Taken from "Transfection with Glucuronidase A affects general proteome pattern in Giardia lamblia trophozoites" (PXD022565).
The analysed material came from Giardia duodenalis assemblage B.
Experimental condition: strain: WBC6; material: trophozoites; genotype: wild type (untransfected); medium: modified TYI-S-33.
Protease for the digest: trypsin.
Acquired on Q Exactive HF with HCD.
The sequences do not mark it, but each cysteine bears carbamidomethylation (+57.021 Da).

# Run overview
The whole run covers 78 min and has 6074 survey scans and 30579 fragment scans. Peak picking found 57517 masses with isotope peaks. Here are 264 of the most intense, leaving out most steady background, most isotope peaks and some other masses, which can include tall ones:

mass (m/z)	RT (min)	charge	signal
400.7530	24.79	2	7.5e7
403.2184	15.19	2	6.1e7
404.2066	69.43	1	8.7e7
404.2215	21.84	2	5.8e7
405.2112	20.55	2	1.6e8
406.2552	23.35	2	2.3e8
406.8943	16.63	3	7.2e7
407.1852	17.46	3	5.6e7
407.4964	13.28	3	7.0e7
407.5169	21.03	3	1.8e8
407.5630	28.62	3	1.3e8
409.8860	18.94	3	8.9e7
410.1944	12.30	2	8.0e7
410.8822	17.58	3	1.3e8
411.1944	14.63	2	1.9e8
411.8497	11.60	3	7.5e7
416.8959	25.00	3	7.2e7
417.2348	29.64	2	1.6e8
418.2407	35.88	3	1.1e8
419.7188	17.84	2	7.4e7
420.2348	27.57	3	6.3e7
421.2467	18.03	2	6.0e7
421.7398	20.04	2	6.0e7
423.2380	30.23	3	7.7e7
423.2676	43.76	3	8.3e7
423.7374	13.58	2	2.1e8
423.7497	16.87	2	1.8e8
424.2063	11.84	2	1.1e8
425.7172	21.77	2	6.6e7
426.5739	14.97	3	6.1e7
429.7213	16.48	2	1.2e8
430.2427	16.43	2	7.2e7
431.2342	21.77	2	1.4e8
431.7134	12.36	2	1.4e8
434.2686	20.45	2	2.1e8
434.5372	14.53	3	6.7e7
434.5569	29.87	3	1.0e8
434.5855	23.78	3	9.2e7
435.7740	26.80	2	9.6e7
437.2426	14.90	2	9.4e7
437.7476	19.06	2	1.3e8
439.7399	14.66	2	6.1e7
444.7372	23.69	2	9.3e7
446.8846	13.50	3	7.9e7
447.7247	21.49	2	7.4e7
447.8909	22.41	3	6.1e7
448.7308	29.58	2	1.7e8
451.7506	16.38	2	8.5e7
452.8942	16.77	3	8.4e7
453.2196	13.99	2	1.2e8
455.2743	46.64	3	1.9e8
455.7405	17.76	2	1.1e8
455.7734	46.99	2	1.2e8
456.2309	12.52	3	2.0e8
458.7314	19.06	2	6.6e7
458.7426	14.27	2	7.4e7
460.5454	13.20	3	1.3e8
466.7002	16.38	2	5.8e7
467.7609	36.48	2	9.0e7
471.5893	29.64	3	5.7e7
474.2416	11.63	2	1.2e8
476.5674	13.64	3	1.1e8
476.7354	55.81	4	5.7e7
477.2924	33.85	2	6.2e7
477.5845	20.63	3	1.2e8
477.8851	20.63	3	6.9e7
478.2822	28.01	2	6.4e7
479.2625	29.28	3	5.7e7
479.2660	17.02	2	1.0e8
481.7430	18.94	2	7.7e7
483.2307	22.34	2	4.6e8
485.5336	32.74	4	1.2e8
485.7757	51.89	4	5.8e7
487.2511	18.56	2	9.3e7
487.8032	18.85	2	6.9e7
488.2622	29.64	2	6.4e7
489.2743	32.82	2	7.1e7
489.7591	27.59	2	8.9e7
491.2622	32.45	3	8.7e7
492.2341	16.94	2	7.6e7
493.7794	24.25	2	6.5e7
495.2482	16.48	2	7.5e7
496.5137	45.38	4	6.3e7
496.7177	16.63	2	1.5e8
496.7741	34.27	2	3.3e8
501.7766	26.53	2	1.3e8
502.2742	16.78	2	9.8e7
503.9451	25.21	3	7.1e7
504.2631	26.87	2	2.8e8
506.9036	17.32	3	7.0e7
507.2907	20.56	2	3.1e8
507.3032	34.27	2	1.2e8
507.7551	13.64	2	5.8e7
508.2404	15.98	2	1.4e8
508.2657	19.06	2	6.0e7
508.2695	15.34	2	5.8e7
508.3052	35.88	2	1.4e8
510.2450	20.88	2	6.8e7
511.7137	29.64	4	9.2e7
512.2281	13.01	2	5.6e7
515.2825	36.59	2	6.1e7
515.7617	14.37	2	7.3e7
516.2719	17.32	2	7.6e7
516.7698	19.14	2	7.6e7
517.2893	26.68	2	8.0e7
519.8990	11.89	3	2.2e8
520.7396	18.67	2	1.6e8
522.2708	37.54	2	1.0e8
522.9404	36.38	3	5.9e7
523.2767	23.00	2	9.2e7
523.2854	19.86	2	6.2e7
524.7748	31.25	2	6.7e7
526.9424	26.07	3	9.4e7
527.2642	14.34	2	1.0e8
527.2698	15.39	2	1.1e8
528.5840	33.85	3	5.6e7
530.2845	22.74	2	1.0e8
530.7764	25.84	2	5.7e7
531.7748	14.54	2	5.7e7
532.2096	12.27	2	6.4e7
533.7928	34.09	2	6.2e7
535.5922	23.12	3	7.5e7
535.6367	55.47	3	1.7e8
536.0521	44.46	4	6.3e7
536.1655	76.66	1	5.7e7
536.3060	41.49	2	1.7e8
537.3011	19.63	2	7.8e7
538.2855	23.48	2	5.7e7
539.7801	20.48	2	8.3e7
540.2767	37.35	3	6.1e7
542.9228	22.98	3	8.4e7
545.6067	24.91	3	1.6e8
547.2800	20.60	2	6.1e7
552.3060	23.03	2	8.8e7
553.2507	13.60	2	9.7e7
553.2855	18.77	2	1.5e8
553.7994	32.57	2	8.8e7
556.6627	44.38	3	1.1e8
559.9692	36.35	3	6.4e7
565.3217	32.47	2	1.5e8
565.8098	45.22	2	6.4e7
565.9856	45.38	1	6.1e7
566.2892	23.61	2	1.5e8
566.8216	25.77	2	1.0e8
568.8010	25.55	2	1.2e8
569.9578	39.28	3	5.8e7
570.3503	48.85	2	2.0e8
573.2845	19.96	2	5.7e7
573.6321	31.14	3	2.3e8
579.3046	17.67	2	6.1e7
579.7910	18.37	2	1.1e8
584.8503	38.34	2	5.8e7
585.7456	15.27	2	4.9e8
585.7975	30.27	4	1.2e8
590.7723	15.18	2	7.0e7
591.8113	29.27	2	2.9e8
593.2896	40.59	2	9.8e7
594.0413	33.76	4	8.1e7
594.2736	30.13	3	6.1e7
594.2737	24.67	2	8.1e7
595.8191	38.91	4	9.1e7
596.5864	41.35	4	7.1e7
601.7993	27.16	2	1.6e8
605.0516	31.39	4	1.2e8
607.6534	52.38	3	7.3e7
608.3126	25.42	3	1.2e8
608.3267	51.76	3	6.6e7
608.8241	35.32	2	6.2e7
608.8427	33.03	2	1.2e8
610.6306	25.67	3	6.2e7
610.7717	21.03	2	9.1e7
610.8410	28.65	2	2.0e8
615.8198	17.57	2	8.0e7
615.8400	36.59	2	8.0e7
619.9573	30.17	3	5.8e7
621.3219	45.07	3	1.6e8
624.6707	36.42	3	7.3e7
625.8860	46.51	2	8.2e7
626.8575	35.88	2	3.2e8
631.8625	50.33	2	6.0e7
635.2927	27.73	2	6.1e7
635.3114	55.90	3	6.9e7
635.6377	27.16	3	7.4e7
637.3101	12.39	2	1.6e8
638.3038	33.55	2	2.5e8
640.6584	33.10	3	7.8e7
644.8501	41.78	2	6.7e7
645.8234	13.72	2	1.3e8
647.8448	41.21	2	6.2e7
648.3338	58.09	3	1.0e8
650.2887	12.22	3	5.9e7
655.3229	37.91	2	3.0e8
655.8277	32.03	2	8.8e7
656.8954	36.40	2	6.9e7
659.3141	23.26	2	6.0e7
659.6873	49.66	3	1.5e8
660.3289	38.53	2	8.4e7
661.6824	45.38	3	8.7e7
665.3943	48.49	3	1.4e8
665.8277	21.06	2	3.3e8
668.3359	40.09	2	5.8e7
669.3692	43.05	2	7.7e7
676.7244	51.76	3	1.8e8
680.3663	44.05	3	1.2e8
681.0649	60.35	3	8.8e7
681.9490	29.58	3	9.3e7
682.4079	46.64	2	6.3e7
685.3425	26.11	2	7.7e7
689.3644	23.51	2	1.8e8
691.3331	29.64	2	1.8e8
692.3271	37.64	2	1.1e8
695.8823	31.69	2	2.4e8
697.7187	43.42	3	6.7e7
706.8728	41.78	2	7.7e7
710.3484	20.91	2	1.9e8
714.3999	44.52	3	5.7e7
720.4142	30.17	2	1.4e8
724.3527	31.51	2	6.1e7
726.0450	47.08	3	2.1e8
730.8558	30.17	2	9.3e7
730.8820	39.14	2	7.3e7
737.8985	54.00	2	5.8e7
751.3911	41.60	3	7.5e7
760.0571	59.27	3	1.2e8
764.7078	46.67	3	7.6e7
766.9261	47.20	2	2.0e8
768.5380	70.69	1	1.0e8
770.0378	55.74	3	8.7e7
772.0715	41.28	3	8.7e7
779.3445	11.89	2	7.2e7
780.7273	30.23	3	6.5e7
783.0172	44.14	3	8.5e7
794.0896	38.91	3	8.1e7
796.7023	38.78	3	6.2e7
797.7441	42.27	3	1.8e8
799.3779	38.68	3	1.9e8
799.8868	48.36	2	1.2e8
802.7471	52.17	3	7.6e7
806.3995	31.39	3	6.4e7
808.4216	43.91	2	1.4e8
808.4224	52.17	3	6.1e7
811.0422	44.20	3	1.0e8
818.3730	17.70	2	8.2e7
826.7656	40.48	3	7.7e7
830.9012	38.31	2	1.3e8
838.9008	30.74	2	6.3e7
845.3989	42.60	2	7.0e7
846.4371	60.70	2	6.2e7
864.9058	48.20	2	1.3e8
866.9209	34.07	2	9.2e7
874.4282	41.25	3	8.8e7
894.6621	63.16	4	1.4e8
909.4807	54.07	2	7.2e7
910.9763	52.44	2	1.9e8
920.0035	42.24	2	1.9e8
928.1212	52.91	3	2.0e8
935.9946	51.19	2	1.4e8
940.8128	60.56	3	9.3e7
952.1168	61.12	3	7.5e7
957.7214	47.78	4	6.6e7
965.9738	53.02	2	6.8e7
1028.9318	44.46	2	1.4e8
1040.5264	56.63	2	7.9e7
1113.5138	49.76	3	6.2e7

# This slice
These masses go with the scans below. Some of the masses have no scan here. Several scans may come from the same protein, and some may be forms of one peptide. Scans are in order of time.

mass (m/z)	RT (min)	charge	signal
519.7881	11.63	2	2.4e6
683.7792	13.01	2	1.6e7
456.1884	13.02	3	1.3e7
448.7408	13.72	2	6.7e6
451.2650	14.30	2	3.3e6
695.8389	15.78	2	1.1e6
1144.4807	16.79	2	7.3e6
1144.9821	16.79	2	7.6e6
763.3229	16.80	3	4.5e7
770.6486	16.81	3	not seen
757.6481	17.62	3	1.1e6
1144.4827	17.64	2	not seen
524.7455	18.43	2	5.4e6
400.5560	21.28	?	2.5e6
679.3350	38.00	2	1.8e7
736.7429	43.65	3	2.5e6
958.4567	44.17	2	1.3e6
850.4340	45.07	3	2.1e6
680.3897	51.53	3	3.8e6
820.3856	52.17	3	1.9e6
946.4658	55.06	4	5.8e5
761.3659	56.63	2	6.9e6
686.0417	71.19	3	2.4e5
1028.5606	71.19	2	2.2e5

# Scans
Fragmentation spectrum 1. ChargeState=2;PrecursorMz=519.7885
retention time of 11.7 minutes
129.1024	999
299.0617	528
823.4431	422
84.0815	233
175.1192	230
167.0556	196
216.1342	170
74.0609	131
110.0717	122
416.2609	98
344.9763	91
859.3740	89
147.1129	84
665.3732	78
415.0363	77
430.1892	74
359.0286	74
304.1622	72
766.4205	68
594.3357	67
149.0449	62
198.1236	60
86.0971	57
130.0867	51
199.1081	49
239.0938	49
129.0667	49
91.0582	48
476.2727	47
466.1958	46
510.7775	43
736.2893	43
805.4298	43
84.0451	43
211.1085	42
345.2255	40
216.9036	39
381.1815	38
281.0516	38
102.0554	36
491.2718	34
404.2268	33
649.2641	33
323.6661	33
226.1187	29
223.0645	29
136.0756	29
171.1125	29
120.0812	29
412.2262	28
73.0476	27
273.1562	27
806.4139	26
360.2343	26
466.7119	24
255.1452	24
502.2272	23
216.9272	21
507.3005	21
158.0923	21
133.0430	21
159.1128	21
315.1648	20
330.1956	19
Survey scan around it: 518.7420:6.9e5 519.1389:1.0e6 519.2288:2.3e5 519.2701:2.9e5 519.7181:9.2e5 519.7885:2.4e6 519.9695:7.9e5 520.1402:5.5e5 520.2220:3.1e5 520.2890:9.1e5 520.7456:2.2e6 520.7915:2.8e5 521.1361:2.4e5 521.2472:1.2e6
What it could be: {"SKGTASFGKR": "99%"}
Source protein: Ribosomal protein L37 (QR46_1778, A0A132NVX3)
What each peak is: 74.06 immonium T; 84.08 immonium K-NH3; 120.08 immonium F; 158.09 y1-NH3; 175.12 y1; 198.12 b2-H2O; 199.11 b2-NH3; 216.13 b2; 255.15 b3-H2O; 273.16 b3; 360.23 y3; 412.23 y8++; 476.27 y9++; 507.30 y4; 594.34 y5; 665.37 y6; 766.42 y7; 805.43 y8-H2O; 806.41 y8-NH3; 823.44 y8

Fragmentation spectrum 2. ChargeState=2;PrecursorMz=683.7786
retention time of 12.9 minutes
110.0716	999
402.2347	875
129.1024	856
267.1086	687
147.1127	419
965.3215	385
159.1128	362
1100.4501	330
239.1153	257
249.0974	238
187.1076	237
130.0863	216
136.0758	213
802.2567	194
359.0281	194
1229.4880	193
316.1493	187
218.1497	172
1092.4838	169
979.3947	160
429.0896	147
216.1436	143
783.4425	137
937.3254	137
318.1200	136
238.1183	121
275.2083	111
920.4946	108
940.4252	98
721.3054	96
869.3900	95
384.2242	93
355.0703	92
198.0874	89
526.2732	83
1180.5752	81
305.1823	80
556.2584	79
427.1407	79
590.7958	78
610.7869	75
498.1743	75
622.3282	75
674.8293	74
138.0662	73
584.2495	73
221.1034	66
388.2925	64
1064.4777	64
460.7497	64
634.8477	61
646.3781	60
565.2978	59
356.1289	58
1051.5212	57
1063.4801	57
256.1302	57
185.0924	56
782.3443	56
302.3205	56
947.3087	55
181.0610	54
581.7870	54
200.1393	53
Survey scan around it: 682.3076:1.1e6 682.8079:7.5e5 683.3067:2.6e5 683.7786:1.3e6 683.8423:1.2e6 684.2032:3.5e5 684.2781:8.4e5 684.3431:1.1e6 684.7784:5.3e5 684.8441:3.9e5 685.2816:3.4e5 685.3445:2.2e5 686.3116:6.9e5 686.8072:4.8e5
What it could be: {"HECASCGYPSAK": "99%"}
Source protein: Ribosomal protein L37 (QR46_1778, A0A132NVX3)
What each peak is: 110.07 immonium H; 129.10 y1-H2O; 130.09 y1-NH3; 136.08 immonium Y; 147.11 y1; 185.09 int. PS; 200.14 y2-H2O; 218.15 y2; 238.12 int. PSA-H2O; 239.12 a2; 249.10 b2-H2O; 256.13 int. PSA; 267.11 b2; 305.18 y3; 384.22 y4-H2O; 402.23 y4; 427.14 b3; 498.17 b4; 565.30 y5; 622.33 y6; 782.34 y7; 802.26 b7; 869.39 y8; 937.33 a8; 940.43 y9; 947.31 b8-H2O; 965.32 b8; 1100.45 y10; 1229.49 y11
Probably co-isolated: SVEMHHEELKK/2 at m/z 683.84, with 187.11 b2; 275.21 y2; 316.15 b3; 388.29 y3; 584.25 b5; 646.38 y5; 721.31 b6; 920.49 y7; 979.39 b8; 1092.48 b9; 1180.58 y9

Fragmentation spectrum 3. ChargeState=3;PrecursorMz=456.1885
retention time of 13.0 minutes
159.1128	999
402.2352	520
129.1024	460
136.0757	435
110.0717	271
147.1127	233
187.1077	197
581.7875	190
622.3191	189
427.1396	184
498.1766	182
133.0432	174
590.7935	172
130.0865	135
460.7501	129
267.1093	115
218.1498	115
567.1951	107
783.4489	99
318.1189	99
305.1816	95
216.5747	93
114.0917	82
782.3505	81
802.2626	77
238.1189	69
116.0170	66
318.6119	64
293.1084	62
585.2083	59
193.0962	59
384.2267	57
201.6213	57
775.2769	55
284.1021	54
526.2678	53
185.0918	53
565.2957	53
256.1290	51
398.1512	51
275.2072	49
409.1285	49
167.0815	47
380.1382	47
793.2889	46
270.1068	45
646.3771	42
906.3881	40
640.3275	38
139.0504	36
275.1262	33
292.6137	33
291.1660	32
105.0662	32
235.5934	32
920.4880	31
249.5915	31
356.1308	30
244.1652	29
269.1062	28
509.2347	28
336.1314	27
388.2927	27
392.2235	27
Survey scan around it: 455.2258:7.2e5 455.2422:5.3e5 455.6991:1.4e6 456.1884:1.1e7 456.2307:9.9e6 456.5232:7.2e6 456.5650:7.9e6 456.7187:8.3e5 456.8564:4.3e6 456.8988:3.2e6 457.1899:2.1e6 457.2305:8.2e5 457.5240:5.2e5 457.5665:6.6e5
The same neutral mass as scan 2, at another charge and at about the same time. The peaks in common include scan 2's b7, y1, y2, y3, y4, y5, y6 and y7.
What it could be: {"HECASCGYPSAK": "99%"}
Source protein: Ribosomal protein L37 (QR46_1778, A0A132NVX3)
What each peak is: 110.07 immonium H; 129.10 y1-H2O; 130.09 y1-NH3; 133.04 immonium C(cam); 136.08 immonium Y; 147.11 y1; 167.08 int. PS-H2O; 185.09 int. PS; 201.62 y4++; 218.15 y2; 238.12 int. PSA-H2O; 249.59 b4++; 256.13 int. PSA; 267.11 b2; 284.10 b5-H2O++; 293.11 b5++; 305.18 y3; 384.23 y4-H2O; 402.24 y4; 409.13 b3-H2O; 427.14 b3; 498.18 b4; 565.30 y5; 567.20 b5-H2O; 585.21 b5; 622.32 y6; 782.35 y7; 802.26 b7

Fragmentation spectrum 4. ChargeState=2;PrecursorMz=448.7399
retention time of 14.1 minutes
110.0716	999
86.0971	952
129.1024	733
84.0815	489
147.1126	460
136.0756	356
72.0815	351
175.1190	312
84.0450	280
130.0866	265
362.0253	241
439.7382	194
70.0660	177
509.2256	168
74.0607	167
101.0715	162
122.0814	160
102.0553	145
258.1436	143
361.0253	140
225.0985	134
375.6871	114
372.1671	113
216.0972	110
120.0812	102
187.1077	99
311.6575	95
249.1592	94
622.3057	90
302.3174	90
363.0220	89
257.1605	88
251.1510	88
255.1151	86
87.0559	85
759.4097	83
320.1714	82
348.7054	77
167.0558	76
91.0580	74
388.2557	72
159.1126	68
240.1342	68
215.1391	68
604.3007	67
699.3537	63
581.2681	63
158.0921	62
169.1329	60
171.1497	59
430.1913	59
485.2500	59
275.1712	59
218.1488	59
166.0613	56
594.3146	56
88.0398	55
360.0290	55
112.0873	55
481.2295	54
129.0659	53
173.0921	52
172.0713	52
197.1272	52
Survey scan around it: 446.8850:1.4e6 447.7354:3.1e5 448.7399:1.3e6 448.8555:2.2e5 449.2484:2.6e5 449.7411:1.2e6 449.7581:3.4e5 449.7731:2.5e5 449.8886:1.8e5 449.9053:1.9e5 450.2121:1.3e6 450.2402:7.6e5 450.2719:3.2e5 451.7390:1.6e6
What it could be: {"HSFHLQK": "99%"}
Source protein: Ribosomal protein L37 (QR46_1778, A0A132NVX3)
What each peak is: 84.05 immonium Q-NH3; 84.08 immonium K-NH3; 86.10 immonium L/I; 101.07 immonium Q; 110.07 immonium H; 120.08 immonium F; 129.10 y1-H2O; 130.09 y1-NH3; 147.11 y1; 225.10 b2; 251.15 int. HL; 255.12 b4++; 257.16 y2-H2O; 258.14 y2-NH3; 275.17 y2; 311.66 b5++; 372.17 b3; 375.69 b6++; 388.26 y3; 439.74 prec-H2O++; 481.23 a4; 485.25 int. SFHL; 509.23 b4; 594.31 a5; 604.30 b5-H2O; 622.31 b5; 759.41 y6

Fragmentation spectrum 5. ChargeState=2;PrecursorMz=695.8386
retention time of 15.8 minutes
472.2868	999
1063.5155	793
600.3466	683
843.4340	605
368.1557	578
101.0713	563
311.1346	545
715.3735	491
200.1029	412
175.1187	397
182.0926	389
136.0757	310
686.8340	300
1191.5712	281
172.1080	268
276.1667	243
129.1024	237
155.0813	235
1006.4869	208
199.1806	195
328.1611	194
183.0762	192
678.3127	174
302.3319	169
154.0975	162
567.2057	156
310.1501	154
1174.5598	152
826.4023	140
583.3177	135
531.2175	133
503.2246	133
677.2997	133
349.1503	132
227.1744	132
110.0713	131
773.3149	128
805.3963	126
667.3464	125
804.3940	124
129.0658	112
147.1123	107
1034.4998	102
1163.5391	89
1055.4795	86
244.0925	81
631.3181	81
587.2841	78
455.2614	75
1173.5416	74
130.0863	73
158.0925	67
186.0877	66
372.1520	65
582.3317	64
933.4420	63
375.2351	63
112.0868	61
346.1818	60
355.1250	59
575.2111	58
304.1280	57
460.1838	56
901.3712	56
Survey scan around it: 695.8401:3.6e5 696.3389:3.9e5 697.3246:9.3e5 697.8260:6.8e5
What it could be: {"QAQGYQDQPVTR": "99%"}
What each peak is: 101.07 a1; 112.09 immonium R-NH3; 136.08 immonium Y; 158.09 y1-NH3; 172.11 a2; 175.12 y1; 182.09 b2-H2O; 183.08 b2-NH3; 186.09 int. QG; 200.10 b2; 244.09 int. QD; 276.17 y2; 310.15 b3-H2O; 311.13 b3-NH3; 328.16 b3; 349.15 int. QGY; 368.16 b4-NH3; 372.15 int. QDQ; 375.24 y3; 455.26 y4-NH3; 472.29 y4; 531.22 b5-NH3; 582.33 y5-H2O; 583.32 y5-NH3; 587.28 y10-H2O++; 600.35 y5; 686.83 prec-H2O++; 715.37 y6; 773.31 b7-H2O; 826.40 y7-NH3; 843.43 y7; 901.37 b8-H2O; 1006.49 y8; 1063.52 y9; 1191.57 y10

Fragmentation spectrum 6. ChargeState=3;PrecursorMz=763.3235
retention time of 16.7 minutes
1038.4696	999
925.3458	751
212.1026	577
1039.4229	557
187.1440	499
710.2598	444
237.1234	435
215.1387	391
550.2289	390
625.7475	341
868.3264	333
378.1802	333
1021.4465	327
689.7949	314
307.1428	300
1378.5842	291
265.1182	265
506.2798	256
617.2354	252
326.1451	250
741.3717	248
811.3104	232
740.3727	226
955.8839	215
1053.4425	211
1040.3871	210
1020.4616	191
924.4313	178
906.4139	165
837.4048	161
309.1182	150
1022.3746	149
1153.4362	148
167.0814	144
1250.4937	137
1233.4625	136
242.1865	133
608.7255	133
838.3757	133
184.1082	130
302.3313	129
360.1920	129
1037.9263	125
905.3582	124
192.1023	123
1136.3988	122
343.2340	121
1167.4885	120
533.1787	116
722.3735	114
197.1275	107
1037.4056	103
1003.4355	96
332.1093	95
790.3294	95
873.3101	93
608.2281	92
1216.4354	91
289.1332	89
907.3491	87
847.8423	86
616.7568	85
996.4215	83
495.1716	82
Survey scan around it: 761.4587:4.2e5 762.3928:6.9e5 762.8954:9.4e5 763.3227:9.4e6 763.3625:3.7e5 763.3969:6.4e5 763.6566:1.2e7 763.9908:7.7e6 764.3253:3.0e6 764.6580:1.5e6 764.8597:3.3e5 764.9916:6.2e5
What it could be: {"KLTYTDDSNPNNGGTCGDACK": "99%"}
What each peak is: 184.11 int. NP-CO; 187.14 int. LT-CO; 197.13 int. LT-H2O; 212.10 int. NP; 215.14 int. LT; 237.12 int. TY-CO; 242.19 b2; 265.12 int. TY; 289.13 y2-H2O; 307.14 y2; 326.15 int. NPN; 332.11 int. TDD; 343.23 b3; 378.18 y3; 495.17 int. YTDD; 550.23 y5; 617.24 y12-NH3++; 625.75 y12++; 710.26 y6; 722.37 b6; 811.31 y7; 837.40 b7; 868.33 y8; 906.41 b8-H2O; 907.35 y9-H2O; 924.43 b8; 925.35 y9; 955.88 b18++; 1020.46 b9-H2O; 1021.45 b9-NH3; 1022.37 y10-NH3; 1038.47 b9; 1136.40 y11-NH3; 1153.44 y11; 1233.46 y12-NH3; 1250.49 y12

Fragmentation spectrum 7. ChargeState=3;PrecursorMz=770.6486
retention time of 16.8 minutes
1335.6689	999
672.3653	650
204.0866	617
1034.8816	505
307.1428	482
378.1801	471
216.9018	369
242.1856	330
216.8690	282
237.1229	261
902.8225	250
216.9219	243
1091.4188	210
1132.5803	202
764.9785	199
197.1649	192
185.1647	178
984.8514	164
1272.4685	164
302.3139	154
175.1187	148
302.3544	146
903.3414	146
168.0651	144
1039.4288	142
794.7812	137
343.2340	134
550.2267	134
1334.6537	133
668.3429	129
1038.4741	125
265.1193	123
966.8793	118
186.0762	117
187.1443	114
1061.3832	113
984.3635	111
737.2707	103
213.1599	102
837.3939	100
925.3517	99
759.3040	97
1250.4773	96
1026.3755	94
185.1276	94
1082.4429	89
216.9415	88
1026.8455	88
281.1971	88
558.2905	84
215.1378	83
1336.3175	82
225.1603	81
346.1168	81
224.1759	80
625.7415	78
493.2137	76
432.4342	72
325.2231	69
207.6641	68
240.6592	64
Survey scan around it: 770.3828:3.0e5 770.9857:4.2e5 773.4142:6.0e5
What it could be: unknown

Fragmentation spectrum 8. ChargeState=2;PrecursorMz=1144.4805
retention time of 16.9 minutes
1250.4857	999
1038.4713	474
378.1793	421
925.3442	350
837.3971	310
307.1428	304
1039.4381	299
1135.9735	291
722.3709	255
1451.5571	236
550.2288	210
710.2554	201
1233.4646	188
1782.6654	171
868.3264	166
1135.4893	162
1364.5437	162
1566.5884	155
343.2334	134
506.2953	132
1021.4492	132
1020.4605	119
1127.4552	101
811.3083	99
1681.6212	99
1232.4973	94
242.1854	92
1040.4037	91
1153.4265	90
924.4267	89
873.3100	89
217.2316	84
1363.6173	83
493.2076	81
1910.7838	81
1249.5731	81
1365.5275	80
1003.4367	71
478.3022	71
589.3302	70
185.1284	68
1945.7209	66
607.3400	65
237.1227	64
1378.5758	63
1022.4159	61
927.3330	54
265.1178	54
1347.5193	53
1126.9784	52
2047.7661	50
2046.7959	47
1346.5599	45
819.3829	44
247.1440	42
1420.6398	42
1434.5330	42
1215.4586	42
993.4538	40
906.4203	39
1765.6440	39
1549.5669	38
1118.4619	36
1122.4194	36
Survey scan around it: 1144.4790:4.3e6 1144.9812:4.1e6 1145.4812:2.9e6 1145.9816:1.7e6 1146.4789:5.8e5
Same neutral mass as scan 6, in a different charge state and at about the same time. The peaks in common include that scan's y3, y5, y6, y7, y8, y9, y11 and y12.
What it could be: {"KLTYTDDSNPNNGGTCGDACK": "99%"}
What each peak is: 237.12 int. TY-CO; 242.19 b2; 265.12 int. TY; 307.14 y2; 343.23 b3; 378.18 y3; 478.30 a4; 493.21 y4; 506.30 b4; 550.23 y5; 589.33 b5-H2O; 607.34 b5; 710.26 y6; 722.37 b6; 811.31 y7; 819.38 b7-H2O; 837.40 b7; 868.33 y8; 906.42 b8-H2O; 924.43 b8; 925.34 y9; 1020.46 b9-H2O; 1021.45 b9-NH3; 1038.47 b9; 1135.49 prec-H2O++; 1135.97 prec-NH3++; 1153.43 y11; 1233.46 y12-NH3; 1249.57 b11; 1250.49 y12; 1347.52 y13-NH3; 1363.62 b12; 1364.54 y13; 1420.64 b13; 1434.53 y14-NH3; 1451.56 y14; 1549.57 y15-NH3; 1566.59 y15; 1681.62 y16; 1765.64 y17-NH3; 1782.67 y17; 1910.78 b18; 1945.72 y18; 2046.80 y19

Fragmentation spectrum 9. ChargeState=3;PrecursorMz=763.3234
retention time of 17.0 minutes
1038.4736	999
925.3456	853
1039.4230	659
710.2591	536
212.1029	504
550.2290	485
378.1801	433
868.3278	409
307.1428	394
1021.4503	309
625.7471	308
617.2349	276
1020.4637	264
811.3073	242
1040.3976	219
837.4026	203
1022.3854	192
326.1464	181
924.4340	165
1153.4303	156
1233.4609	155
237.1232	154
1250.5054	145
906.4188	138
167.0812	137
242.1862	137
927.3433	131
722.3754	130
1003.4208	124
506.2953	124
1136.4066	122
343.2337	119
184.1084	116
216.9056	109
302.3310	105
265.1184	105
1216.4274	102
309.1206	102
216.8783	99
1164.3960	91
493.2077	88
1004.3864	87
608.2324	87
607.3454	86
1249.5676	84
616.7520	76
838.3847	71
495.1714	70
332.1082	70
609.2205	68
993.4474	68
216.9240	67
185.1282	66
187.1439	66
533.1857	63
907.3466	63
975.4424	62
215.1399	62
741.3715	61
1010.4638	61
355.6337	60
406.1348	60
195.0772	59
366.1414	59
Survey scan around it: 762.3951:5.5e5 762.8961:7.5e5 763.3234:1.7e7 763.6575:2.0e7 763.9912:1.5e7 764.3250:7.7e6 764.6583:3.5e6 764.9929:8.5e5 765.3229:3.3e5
Same precursor as scan 6 and at about the same time. Recurring here: scan 6's y3, y5, y6, y7, y8, y9, y11 and y12++.
What it could be: {"KLTYTDDSNPNNGGTCGDACK": "99%"}
What each peak is: 184.11 int. NP-CO; 187.14 int. LT-CO; 212.10 int. NP; 215.14 int. LT; 237.12 int. TY-CO; 242.19 b2; 265.12 int. TY; 307.14 y2; 326.15 int. NPN; 332.11 int. TDD; 343.23 b3; 355.63 y6++; 378.18 y3; 493.21 y4; 495.17 int. YTDD; 506.30 b4; 550.23 y5; 607.35 b5; 617.23 y12-NH3++; 625.75 y12++; 710.26 y6; 722.38 b6; 811.31 y7; 837.40 b7; 868.33 y8; 906.42 b8-H2O; 907.35 y9-H2O; 924.43 b8; 925.35 y9; 1020.46 b9-H2O; 1021.45 b9-NH3; 1038.47 b9; 1136.41 y11-NH3; 1153.43 y11; 1233.46 y12-NH3; 1249.57 b11

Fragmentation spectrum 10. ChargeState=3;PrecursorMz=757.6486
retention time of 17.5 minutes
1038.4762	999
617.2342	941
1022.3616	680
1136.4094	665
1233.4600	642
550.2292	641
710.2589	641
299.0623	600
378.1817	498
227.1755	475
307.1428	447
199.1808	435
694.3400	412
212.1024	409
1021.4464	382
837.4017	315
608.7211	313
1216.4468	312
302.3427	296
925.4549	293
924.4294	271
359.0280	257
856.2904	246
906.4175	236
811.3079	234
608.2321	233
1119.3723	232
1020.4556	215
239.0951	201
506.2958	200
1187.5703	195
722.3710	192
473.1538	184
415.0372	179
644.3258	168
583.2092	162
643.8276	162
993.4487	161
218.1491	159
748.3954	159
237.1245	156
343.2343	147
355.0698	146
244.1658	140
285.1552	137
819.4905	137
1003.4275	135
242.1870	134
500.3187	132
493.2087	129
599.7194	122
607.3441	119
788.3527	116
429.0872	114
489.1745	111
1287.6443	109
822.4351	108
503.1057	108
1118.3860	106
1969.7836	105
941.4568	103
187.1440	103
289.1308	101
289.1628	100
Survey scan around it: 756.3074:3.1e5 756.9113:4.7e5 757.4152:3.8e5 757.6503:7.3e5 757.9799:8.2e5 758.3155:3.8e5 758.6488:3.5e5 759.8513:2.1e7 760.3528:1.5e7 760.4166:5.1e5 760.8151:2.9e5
Relative to scan 8, this peptide measures about 17.02 Da lighter. The peaks in common include that scan's b8, b9, y2, y3, y4, y5, y6 and y7. Shifted by that mass: that scan's y11 to 1136.41, y12 to 1233.46.
What it could be: {"KLTYTDDSNPNN(-nh3)GGTCGDACK": "60%", "KLTYTDDSNPN(-nh3)NGGTCGDACK": "15%", "another sequence or form": "25%"}
Positional isomers that this scan does not fully resolve.
What each peak is for the leading candidate: 212.10 int. NP; 242.19 b2; 289.13 y2-H2O; 307.14 y2; 343.23 b3; 378.18 y3; 493.21 y4; 506.30 b4; 550.23 y5; 607.34 b5; 608.23 y12-H2O++; 608.72 y12-NH3++; 617.23 y12++; 710.26 y6; 722.37 b6; 811.31 y7; 837.40 b7; 906.42 b8-H2O; 924.43 b8; 1020.46 b9-H2O; 1021.45 b9-NH3; 1022.36 y10; 1038.48 b9; 1119.37 y11-NH3; 1136.41 y11; 1216.45 y12-NH3; 1233.46 y12

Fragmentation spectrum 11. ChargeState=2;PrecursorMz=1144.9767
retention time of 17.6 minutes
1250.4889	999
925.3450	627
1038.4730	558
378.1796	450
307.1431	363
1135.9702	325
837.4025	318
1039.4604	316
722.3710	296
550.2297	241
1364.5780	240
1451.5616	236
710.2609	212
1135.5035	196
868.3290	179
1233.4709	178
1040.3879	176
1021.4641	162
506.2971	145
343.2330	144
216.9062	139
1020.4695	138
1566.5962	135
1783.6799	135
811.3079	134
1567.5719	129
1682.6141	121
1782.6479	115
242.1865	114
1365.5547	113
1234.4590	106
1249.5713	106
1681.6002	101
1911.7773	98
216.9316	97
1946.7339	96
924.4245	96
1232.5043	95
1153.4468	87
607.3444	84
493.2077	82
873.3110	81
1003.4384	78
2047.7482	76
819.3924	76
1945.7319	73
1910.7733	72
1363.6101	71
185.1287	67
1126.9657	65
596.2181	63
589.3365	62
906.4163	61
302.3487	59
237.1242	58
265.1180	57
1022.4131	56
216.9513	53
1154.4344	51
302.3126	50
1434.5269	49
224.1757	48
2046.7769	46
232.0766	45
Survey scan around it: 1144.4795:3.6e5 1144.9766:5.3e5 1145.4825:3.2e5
What it could be: {"KLTYTDDSNPNNGGTCGDACK with an M+1 precursor": "90%"}
What each peak is: 224.18 b2-H2O; 232.08 int. AC; 237.12 int. TY-CO; 242.19 b2; 265.12 int. TY; 307.14 y2; 343.23 b3; 378.18 y3; 493.21 y4; 506.30 b4; 550.23 y5; 589.34 b5-H2O; 607.34 b5; 710.26 y6; 722.37 b6; 811.31 y7; 819.39 b7-H2O; 837.40 b7; 868.33 y8; 906.42 b8-H2O; 924.42 b8; 925.35 y9; 1020.47 b9-H2O; 1021.46 b9-H2O isotope; 1038.47 b9; 1135.97 prec-NH3++; 1153.45 y11; 1233.47 y12-NH3; 1249.57 b11; 1250.49 y12; 1363.61 b12; 1434.53 y14-NH3; 1451.56 y14; 1566.60 y15; 1681.60 y16; 1682.61 y16 isotope; 1782.65 y17; 1910.77 b18; 1911.78 b18 isotope; 1945.73 y18; 1946.73 y18 isotope; 2046.78 y19

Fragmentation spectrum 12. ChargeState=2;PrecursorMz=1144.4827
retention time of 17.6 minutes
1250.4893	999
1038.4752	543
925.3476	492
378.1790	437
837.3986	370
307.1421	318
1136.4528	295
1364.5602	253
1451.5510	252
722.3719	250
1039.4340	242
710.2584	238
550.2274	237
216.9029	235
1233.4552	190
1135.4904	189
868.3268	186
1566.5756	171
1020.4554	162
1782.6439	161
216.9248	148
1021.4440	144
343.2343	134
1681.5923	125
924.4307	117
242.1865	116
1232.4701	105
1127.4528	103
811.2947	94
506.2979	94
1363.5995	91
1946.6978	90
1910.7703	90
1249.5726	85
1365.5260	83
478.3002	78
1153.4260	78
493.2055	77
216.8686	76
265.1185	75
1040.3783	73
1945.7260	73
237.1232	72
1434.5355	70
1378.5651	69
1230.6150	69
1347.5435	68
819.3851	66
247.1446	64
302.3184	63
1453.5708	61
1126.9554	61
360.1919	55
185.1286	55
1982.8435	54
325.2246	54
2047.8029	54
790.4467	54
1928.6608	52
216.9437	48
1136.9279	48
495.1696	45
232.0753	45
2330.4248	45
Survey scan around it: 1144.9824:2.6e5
Same neutral mass as scan 6, at another charge. The peaks in common include scan 6's y3, y5, y6, y7, y8, y9, y11 and y12.
What it could be: {"KLTYTDDSNPNNGGTCGDACK": "99%"}
What each peak is: 232.08 int. AC; 237.12 int. TY-CO; 242.19 b2; 265.12 int. TY; 307.14 y2; 325.22 b3-H2O; 343.23 b3; 378.18 y3; 478.30 a4; 493.21 y4; 495.17 int. YTDD; 506.30 b4; 550.23 y5; 710.26 y6; 722.37 b6; 811.29 y7; 819.39 b7-H2O; 837.40 b7; 868.33 y8; 924.43 b8; 925.35 y9; 1020.46 b9-H2O; 1021.44 b9-NH3; 1038.48 b9; 1135.49 prec-H2O++; 1153.43 y11; 1232.47 y12-H2O; 1233.46 y12-NH3; 1249.57 b11; 1250.49 y12; 1363.60 b12; 1434.54 y14-NH3; 1451.55 y14; 1566.58 y15; 1681.59 y16; 1782.64 y17; 1910.77 b18; 1945.73 y18

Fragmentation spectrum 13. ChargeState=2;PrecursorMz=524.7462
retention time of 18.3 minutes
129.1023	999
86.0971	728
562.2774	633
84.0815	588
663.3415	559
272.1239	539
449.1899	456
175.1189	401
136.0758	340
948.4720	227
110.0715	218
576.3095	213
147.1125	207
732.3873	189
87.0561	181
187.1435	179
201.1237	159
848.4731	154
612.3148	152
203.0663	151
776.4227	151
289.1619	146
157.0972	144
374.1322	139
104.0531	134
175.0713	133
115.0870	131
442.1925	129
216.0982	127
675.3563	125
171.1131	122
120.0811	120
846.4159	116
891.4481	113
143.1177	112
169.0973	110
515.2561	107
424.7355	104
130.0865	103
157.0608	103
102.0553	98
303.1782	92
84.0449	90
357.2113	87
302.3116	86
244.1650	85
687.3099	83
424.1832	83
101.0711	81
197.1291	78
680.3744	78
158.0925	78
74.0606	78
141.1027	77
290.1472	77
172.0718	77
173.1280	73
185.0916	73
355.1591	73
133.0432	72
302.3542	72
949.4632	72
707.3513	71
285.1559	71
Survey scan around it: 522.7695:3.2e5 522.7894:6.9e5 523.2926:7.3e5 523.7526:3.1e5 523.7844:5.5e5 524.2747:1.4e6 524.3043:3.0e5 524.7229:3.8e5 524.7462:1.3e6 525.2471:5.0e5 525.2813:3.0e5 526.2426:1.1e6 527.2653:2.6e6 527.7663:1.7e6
What it could be: {"SDNGLICGGR": "99%"}
What each peak is: 86.10 immonium L/I; 87.06 immonium N; 133.04 immonium C(cam); 158.09 y1-NH3; 175.07 a2; 175.12 y1; 203.07 b2; 285.16 int. NGL; 289.16 y3; 374.13 b4; 449.19 y4; 562.28 y5; 675.36 y6; 732.39 y7; 846.42 y8

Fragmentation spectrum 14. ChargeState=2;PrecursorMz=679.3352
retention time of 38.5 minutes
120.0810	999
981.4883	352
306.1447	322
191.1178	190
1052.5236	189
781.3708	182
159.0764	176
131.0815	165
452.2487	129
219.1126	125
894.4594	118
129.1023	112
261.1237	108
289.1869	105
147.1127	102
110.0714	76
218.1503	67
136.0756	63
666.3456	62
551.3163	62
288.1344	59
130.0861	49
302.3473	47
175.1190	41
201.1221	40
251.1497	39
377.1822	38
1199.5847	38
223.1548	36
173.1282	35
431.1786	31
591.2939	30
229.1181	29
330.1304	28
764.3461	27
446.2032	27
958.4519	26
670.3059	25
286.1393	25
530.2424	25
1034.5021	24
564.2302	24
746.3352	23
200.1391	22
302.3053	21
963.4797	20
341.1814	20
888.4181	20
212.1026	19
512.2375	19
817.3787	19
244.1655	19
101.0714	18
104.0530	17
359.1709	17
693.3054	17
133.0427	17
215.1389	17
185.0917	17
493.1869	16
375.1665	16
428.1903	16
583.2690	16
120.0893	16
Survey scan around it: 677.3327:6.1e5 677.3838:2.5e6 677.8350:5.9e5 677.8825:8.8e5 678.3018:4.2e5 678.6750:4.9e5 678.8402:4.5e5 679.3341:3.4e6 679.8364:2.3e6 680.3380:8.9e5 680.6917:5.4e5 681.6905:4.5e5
What it could be: {"SAFASLDDVYAAK": "99%"}
What each peak is: 120.08 immonium F; 129.10 y1-H2O; 130.09 y1-NH3; 131.08 a2; 136.08 immonium Y; 147.11 y1; 159.08 b2; 191.12 int. AF-CO; 200.14 y2-H2O; 201.12 y2-NH3; 218.15 y2; 219.11 int. AF; 229.12 int. LD; 288.13 b3-H2O; 289.19 y3; 306.14 b3; 330.13 int. DDV; 359.17 b4-H2O; 377.18 b4; 431.18 int. SLDD; 446.20 b5-H2O; 452.25 y4; 551.32 y5; 591.29 y11-H2O++; 666.35 y6; 764.35 y7-NH3; 781.37 y7; 888.42 b9-H2O; 894.46 y8; 963.48 y9-H2O; 981.49 y9; 1052.52 y10; 1199.58 y11

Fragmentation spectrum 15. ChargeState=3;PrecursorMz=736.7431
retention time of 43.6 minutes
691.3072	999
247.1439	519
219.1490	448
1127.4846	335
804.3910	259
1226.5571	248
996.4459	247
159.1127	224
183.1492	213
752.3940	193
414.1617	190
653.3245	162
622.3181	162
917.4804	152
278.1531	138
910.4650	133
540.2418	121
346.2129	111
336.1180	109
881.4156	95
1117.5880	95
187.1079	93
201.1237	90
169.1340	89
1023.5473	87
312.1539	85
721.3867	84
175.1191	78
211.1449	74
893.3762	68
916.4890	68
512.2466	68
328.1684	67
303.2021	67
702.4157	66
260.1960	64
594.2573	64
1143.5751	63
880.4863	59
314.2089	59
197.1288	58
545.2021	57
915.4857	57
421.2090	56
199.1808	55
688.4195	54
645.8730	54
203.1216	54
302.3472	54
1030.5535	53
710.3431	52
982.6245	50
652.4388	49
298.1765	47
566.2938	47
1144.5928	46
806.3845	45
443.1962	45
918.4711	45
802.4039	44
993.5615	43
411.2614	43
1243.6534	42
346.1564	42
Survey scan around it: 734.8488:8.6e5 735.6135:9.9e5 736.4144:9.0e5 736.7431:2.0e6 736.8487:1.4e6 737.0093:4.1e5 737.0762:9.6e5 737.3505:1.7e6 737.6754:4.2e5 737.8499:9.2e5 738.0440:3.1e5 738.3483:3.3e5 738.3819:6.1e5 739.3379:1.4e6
What it could be: {"SVSEHIVKPISLLIPSNDMK with an M+1 precursor": "99%"}
What each peak is: 159.11 a2; 187.11 b2; 278.15 y2; 298.18 int. PIS; 314.21 int. ISL; 346.16 y6++; 411.26 int. PISL; 414.16 int. PSND; 512.25 a5; 540.24 b5; 545.20 int. PSNDM; 594.26 y5; 645.87 b12++; 653.32 b6; 691.31 y6; 702.42 b13++; 752.39 b7; 804.39 y7; 880.49 b8; 917.48 y8; 1030.55 y9; 1117.59 y10

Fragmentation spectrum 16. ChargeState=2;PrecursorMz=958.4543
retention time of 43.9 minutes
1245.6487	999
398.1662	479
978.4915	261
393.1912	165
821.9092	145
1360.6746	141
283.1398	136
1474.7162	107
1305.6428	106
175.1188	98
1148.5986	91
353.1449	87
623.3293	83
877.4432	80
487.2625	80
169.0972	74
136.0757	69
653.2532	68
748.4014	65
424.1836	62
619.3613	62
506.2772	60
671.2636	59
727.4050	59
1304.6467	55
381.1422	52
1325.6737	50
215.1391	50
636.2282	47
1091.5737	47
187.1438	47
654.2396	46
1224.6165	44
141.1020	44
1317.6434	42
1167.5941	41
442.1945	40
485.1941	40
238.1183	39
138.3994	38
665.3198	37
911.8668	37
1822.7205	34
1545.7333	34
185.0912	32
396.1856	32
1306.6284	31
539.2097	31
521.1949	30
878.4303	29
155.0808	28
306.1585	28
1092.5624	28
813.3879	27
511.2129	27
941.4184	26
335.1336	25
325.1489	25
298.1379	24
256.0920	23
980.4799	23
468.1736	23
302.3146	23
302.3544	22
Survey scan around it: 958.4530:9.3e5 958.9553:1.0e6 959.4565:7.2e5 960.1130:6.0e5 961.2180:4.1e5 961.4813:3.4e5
What it could be: {"EGSPANDPGITEELISMR": "99%"}
What each peak is: 141.10 int. PA-CO; 155.08 int. PG; 169.10 int. PA; 175.12 y1; 185.09 int. SP; 187.14 int. IT-CO; 215.14 int. IT; 256.09 b3-H2O; 283.14 int. PAN; 306.16 y2; 353.14 b4-H2O; 393.19 y3; 398.17 int. PAND; 424.18 b5-H2O; 442.19 b5; 506.28 y4; 539.21 b6-NH3; 619.36 y5; 623.33 y11++; 653.25 b7-H2O; 654.24 b7-NH3; 671.26 b7; 748.40 y6; 813.39 y15-NH3++; 821.91 y15++; 877.44 y7; 978.49 y8; 1091.57 y9; 1148.60 y10; 1245.65 y11; 1360.67 y12; 1474.72 y13

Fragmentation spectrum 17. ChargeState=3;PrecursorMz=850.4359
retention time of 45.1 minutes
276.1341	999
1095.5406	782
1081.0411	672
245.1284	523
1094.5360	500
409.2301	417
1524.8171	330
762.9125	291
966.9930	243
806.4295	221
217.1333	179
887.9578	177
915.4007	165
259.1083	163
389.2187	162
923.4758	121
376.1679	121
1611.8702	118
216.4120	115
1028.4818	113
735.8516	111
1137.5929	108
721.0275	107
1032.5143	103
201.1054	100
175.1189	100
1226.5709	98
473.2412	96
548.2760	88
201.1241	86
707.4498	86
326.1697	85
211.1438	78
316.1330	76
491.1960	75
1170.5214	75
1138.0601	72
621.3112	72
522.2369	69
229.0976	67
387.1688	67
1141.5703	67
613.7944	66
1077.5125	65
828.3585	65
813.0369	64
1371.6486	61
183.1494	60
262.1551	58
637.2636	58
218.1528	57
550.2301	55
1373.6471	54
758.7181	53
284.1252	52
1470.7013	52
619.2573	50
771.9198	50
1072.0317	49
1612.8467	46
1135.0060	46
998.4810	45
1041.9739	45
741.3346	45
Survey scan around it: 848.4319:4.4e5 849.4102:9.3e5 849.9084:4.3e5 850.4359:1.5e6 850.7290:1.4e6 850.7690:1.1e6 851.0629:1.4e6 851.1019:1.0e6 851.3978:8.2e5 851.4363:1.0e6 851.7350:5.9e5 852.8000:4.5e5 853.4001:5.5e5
What it could be: {"FQLPMSAYSPGSFSGERPPPVVAK": "90%"}
What each peak is: 183.15 int. LP-CO; 201.12 y2-NH3; 211.14 int. LP; 218.15 y2; 259.11 b2-NH3; 276.13 b2; 316.13 int. PMS; 387.17 int. PMSA; 389.22 b3; 550.23 int. PMSAY; 637.26 int. PMSAYS; 707.45 y7; 721.03 y21+++; 762.91 y15++; 806.43 y16++; 887.96 y17++; 923.48 y18++; 966.99 y19++; 1032.51 y20++; 1072.03 y21-H2O++; 1081.04 y21++; 1137.59 y22++; 1524.82 y15

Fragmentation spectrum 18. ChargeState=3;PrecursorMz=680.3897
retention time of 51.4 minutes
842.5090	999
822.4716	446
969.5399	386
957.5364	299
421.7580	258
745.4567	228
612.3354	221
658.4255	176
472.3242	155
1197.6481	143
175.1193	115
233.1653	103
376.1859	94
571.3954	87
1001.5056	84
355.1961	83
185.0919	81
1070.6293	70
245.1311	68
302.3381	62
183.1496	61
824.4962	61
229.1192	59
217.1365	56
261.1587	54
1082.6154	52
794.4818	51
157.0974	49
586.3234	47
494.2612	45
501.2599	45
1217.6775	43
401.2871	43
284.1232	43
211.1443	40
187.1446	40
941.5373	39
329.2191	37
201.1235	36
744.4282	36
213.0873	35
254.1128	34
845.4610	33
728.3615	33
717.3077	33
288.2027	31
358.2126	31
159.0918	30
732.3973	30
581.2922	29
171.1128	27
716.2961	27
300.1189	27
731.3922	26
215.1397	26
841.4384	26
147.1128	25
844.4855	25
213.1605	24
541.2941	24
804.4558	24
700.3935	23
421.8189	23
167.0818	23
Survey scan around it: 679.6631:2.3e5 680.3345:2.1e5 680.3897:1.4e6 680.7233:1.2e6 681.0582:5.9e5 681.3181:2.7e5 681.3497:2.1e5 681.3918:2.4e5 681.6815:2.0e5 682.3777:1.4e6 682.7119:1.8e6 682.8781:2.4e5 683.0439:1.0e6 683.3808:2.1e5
What it could be: {"KLSPDAPIFIDPSSVAILR": "99%"}
What each peak is: 157.10 int. SP-CO; 167.08 int. SP-H2O; 171.11 int. VA; 175.12 y1; 183.15 int. PI-CO; 185.09 int. SP; 201.12 int. LS; 211.14 int. PI; 213.09 int. PD; 229.12 int. ID; 233.17 int. IF-CO; 261.16 int. IF; 284.12 int. PDA; 288.20 y2; 300.12 int. SPD; 329.22 b3; 355.20 b7++; 358.21 int. PIF; 376.19 int. FID; 401.29 y3; 421.76 y8++; 472.32 y4; 494.26 int. PDAPI; 541.29 b5; 571.40 y5; 586.32 int. PIFID; 612.34 b6; 658.43 y6; 745.46 y7; 794.48 a8; 804.46 b8-H2O; 822.47 b8; 824.50 y8-H2O; 842.51 y8; 957.54 y9; 969.54 b9; 1070.63 y10; 1082.62 b10; 1197.65 b11; 1217.68 y11

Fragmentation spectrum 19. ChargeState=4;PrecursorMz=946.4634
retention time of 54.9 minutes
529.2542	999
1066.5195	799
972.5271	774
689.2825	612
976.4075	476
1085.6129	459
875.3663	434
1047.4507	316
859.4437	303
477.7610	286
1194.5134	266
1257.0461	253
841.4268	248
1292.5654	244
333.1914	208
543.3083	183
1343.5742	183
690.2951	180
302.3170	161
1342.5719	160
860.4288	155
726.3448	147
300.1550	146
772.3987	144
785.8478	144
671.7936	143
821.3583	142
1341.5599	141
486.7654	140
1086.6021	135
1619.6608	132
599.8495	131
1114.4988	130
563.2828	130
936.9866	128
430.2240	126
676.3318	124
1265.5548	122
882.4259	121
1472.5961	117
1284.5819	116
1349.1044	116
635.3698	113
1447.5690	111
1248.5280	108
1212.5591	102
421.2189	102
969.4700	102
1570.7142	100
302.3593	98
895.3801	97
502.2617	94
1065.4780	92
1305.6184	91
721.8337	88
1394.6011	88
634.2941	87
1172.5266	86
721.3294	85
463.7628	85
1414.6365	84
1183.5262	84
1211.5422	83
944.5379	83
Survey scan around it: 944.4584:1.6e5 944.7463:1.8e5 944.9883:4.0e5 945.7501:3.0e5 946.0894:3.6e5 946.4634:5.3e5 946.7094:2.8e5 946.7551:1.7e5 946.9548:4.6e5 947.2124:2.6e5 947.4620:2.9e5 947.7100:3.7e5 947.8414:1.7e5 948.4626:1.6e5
What it could be: {"GGTRPFGVSIILAGNDLNGSHVFMCDPSGVYTEWK with an M+1 precursor": "90%"}
What each peak is: 300.16 b6-NH3++; 333.19 y2; 421.22 b9-H2O++; 430.22 b9++; 477.76 b10-H2O++; 486.77 b10++; 543.31 b11++; 563.28 y4; 599.85 b12++; 635.37 b13++; 726.34 y5; 772.40 b8; 841.43 b9-H2O; 859.44 b9; 882.43 y7; 969.47 y8; 972.53 b10; 1066.52 y9; 1085.61 b11; 1212.56 b34+++; 1248.53 y22-NH3++; 1257.05 y22++; 1292.57 y23++; 1341.56 y11; 1342.57 y11 isotope; 1343.57 y11 2nd isotope; 1349.10 y24++

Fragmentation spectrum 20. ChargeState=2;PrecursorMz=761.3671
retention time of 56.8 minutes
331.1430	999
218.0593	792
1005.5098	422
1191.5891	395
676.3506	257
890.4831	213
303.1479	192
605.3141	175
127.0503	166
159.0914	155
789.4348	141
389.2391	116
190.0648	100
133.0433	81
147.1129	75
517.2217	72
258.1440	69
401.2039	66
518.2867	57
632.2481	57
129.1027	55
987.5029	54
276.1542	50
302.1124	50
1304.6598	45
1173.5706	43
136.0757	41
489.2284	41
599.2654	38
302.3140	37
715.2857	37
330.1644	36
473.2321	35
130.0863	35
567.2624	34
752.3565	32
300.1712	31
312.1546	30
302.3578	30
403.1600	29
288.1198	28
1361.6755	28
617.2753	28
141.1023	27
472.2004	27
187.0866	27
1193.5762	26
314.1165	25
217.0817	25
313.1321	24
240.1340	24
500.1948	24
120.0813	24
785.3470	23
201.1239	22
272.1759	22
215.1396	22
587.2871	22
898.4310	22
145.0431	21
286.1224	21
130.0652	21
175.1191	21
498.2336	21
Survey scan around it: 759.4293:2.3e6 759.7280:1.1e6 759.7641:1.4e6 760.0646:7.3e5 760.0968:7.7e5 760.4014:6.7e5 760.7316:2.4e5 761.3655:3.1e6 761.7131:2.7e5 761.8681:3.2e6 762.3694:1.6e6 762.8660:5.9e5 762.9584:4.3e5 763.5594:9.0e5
What it could be: {"CGLWDTIASELEK": "99%"}
What each peak is: 129.10 y1-H2O; 130.09 y1-NH3; 133.04 a1; 147.11 y1; 159.09 immonium W; 190.06 a2; 215.14 int. TI; 217.08 int. DT; 218.06 b2; 258.14 y2-H2O; 272.18 int. LW-CO; 276.15 y2; 288.12 int. ASE; 300.17 int. LW; 302.11 int. WD; 303.15 a3; 313.13 b3-H2O; 330.16 y6-NH3++; 331.14 b3; 389.24 y3; 401.20 int. DTIA; 403.16 int. WDT; 489.23 a4; 517.22 b4; 518.29 y4; 587.29 y10-H2O++; 605.31 y5; 632.25 b5; 676.35 y6; 715.29 b6-H2O; 752.36 prec-H2O++; 789.43 y7; 890.48 y8; 987.50 y9-H2O; 1005.51 y9; 1173.57 y10-H2O; 1191.59 y10

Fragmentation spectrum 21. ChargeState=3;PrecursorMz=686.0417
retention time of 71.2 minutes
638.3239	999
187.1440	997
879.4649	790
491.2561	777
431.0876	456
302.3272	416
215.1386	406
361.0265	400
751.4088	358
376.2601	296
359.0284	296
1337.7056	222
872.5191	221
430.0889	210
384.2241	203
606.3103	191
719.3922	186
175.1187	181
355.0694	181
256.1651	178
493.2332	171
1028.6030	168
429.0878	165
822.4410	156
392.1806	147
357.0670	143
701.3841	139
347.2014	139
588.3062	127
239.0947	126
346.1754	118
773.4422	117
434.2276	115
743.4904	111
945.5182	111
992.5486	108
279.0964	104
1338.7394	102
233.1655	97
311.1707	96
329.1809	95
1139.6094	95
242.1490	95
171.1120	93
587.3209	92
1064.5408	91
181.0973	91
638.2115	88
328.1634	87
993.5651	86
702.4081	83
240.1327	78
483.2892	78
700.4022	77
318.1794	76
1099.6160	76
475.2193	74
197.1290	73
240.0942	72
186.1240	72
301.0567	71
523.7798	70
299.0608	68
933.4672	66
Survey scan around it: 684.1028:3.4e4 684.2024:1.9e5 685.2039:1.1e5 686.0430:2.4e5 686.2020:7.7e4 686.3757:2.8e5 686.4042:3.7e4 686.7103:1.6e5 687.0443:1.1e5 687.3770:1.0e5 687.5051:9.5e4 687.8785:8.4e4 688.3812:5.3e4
What it could be: {"TIYDIIPTFLGALFGSTAR": "99%"}
What each peak is: 171.11 int. LG; 175.12 y1; 187.14 a2; 197.13 b2-H2O; 215.14 b2; 242.15 int. LGA; 279.10 int. YD; 318.18 int. FLG; 328.16 int. PTF-H2O; 346.18 int. PTF; 347.20 y3; 392.18 int. IYD; 434.23 y4; 475.22 b4-H2O; 491.26 y5; 493.23 b4; 587.32 int. PTFLGA; 588.31 b5-H2O; 606.31 b5; 638.32 y6; 701.38 b6-H2O; 719.39 b6; 751.41 y7; 773.44 y15-H2O++; 822.44 y8; 879.46 y9; 992.55 y10; 1139.61 y11; 1337.71 y13

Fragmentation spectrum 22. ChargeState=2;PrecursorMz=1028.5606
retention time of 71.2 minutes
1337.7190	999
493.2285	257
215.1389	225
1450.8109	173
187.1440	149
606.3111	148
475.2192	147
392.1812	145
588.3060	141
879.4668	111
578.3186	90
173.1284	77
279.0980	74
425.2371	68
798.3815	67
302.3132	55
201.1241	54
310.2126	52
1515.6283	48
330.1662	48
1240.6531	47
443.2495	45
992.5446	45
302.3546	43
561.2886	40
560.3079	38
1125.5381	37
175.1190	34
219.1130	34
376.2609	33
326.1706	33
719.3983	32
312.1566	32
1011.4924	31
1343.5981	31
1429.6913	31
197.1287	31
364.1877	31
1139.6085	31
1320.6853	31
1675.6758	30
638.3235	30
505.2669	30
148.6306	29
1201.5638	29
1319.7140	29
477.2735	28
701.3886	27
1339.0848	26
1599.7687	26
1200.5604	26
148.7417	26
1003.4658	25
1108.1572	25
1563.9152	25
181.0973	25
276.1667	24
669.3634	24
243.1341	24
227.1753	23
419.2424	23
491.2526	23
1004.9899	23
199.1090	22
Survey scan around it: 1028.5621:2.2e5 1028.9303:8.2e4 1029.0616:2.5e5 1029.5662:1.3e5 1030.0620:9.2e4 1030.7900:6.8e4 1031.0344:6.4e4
Same neutral mass as scan 21, at another charge and at about the same time. Recurring here: scan 21's b6, y1, y5, y6, y9, y10, y11 and y13.
What it could be: {"TIYDIIPTFLGALFGSTAR": "95%"}
What each peak is: 175.12 y1; 181.10 int. PT-H2O; 187.14 a2; 197.13 b2-H2O; 199.11 int. PT; 215.14 b2; 227.18 int. II; 279.10 int. YD; 392.18 int. IYD; 475.22 b4-H2O; 491.25 y5; 493.23 b4; 505.27 int. IYDI; 578.32 a5; 588.31 b5-H2O; 606.31 b5; 638.32 y6; 669.36 y13++; 701.39 b6-H2O; 719.40 b6; 879.47 y9; 992.54 y10; 1139.61 y11; 1240.65 y12; 1319.71 y13-H2O; 1320.69 y13-NH3; 1337.72 y13; 1450.81 y14

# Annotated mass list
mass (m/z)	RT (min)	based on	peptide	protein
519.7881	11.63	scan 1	SKGTASFGKR	Ribosomal protein L37 (A0A132NVX3)
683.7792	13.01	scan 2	HECASCGYPSAK	Ribosomal protein L37 (A0A132NVX3)
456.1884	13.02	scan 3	HECASCGYPSAK	Ribosomal protein L37 (A0A132NVX3)
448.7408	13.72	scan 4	HSFHLQK	Ribosomal protein L37 (A0A132NVX3)
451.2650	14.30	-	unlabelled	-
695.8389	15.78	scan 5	QAQGYQDQPVTR	-
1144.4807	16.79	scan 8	KLTYTDDSNPNNGGTCGDACK	-
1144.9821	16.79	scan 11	KLTYTDDSNPNNGGTCGDACK with an M+1 precursor	-
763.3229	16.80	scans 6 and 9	KLTYTDDSNPNNGGTCGDACK	-
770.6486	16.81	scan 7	unlabelled	-
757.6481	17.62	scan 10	KLTYTDDSNPNN(-nh3)GGTCGDACK (uncertain)	-
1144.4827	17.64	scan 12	KLTYTDDSNPNNGGTCGDACK	-
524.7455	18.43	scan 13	SDNGLICGGR	-
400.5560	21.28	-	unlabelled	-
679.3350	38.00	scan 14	SAFASLDDVYAAK	-
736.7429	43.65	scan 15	SVSEHIVKPISLLIPSNDMK with an M+1 precursor	-
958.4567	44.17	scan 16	EGSPANDPGITEELISMR	-
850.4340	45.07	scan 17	FQLPMSAYSPGSFSGERPPPVVAK	-
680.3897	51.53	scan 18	KLSPDAPIFIDPSSVAILR	-
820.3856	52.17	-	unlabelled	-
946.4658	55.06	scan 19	GGTRPFGVSIILAGNDLNGSHVFMCDPSGVYTEWK with an M+1 precursor	-
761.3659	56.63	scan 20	CGLWDTIASELEK	-
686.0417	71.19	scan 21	TIYDIIPTFLGALFGSTAR	-
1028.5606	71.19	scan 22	TIYDIIPTFLGALFGSTAR	-

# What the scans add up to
- Scans 1, 2, 3 and 4: 3 peptides of Ribosomal protein L37 (QR46_1778, A0A132NVX3). These scans cover residues 33-42 and 56-74 of its 120 residues.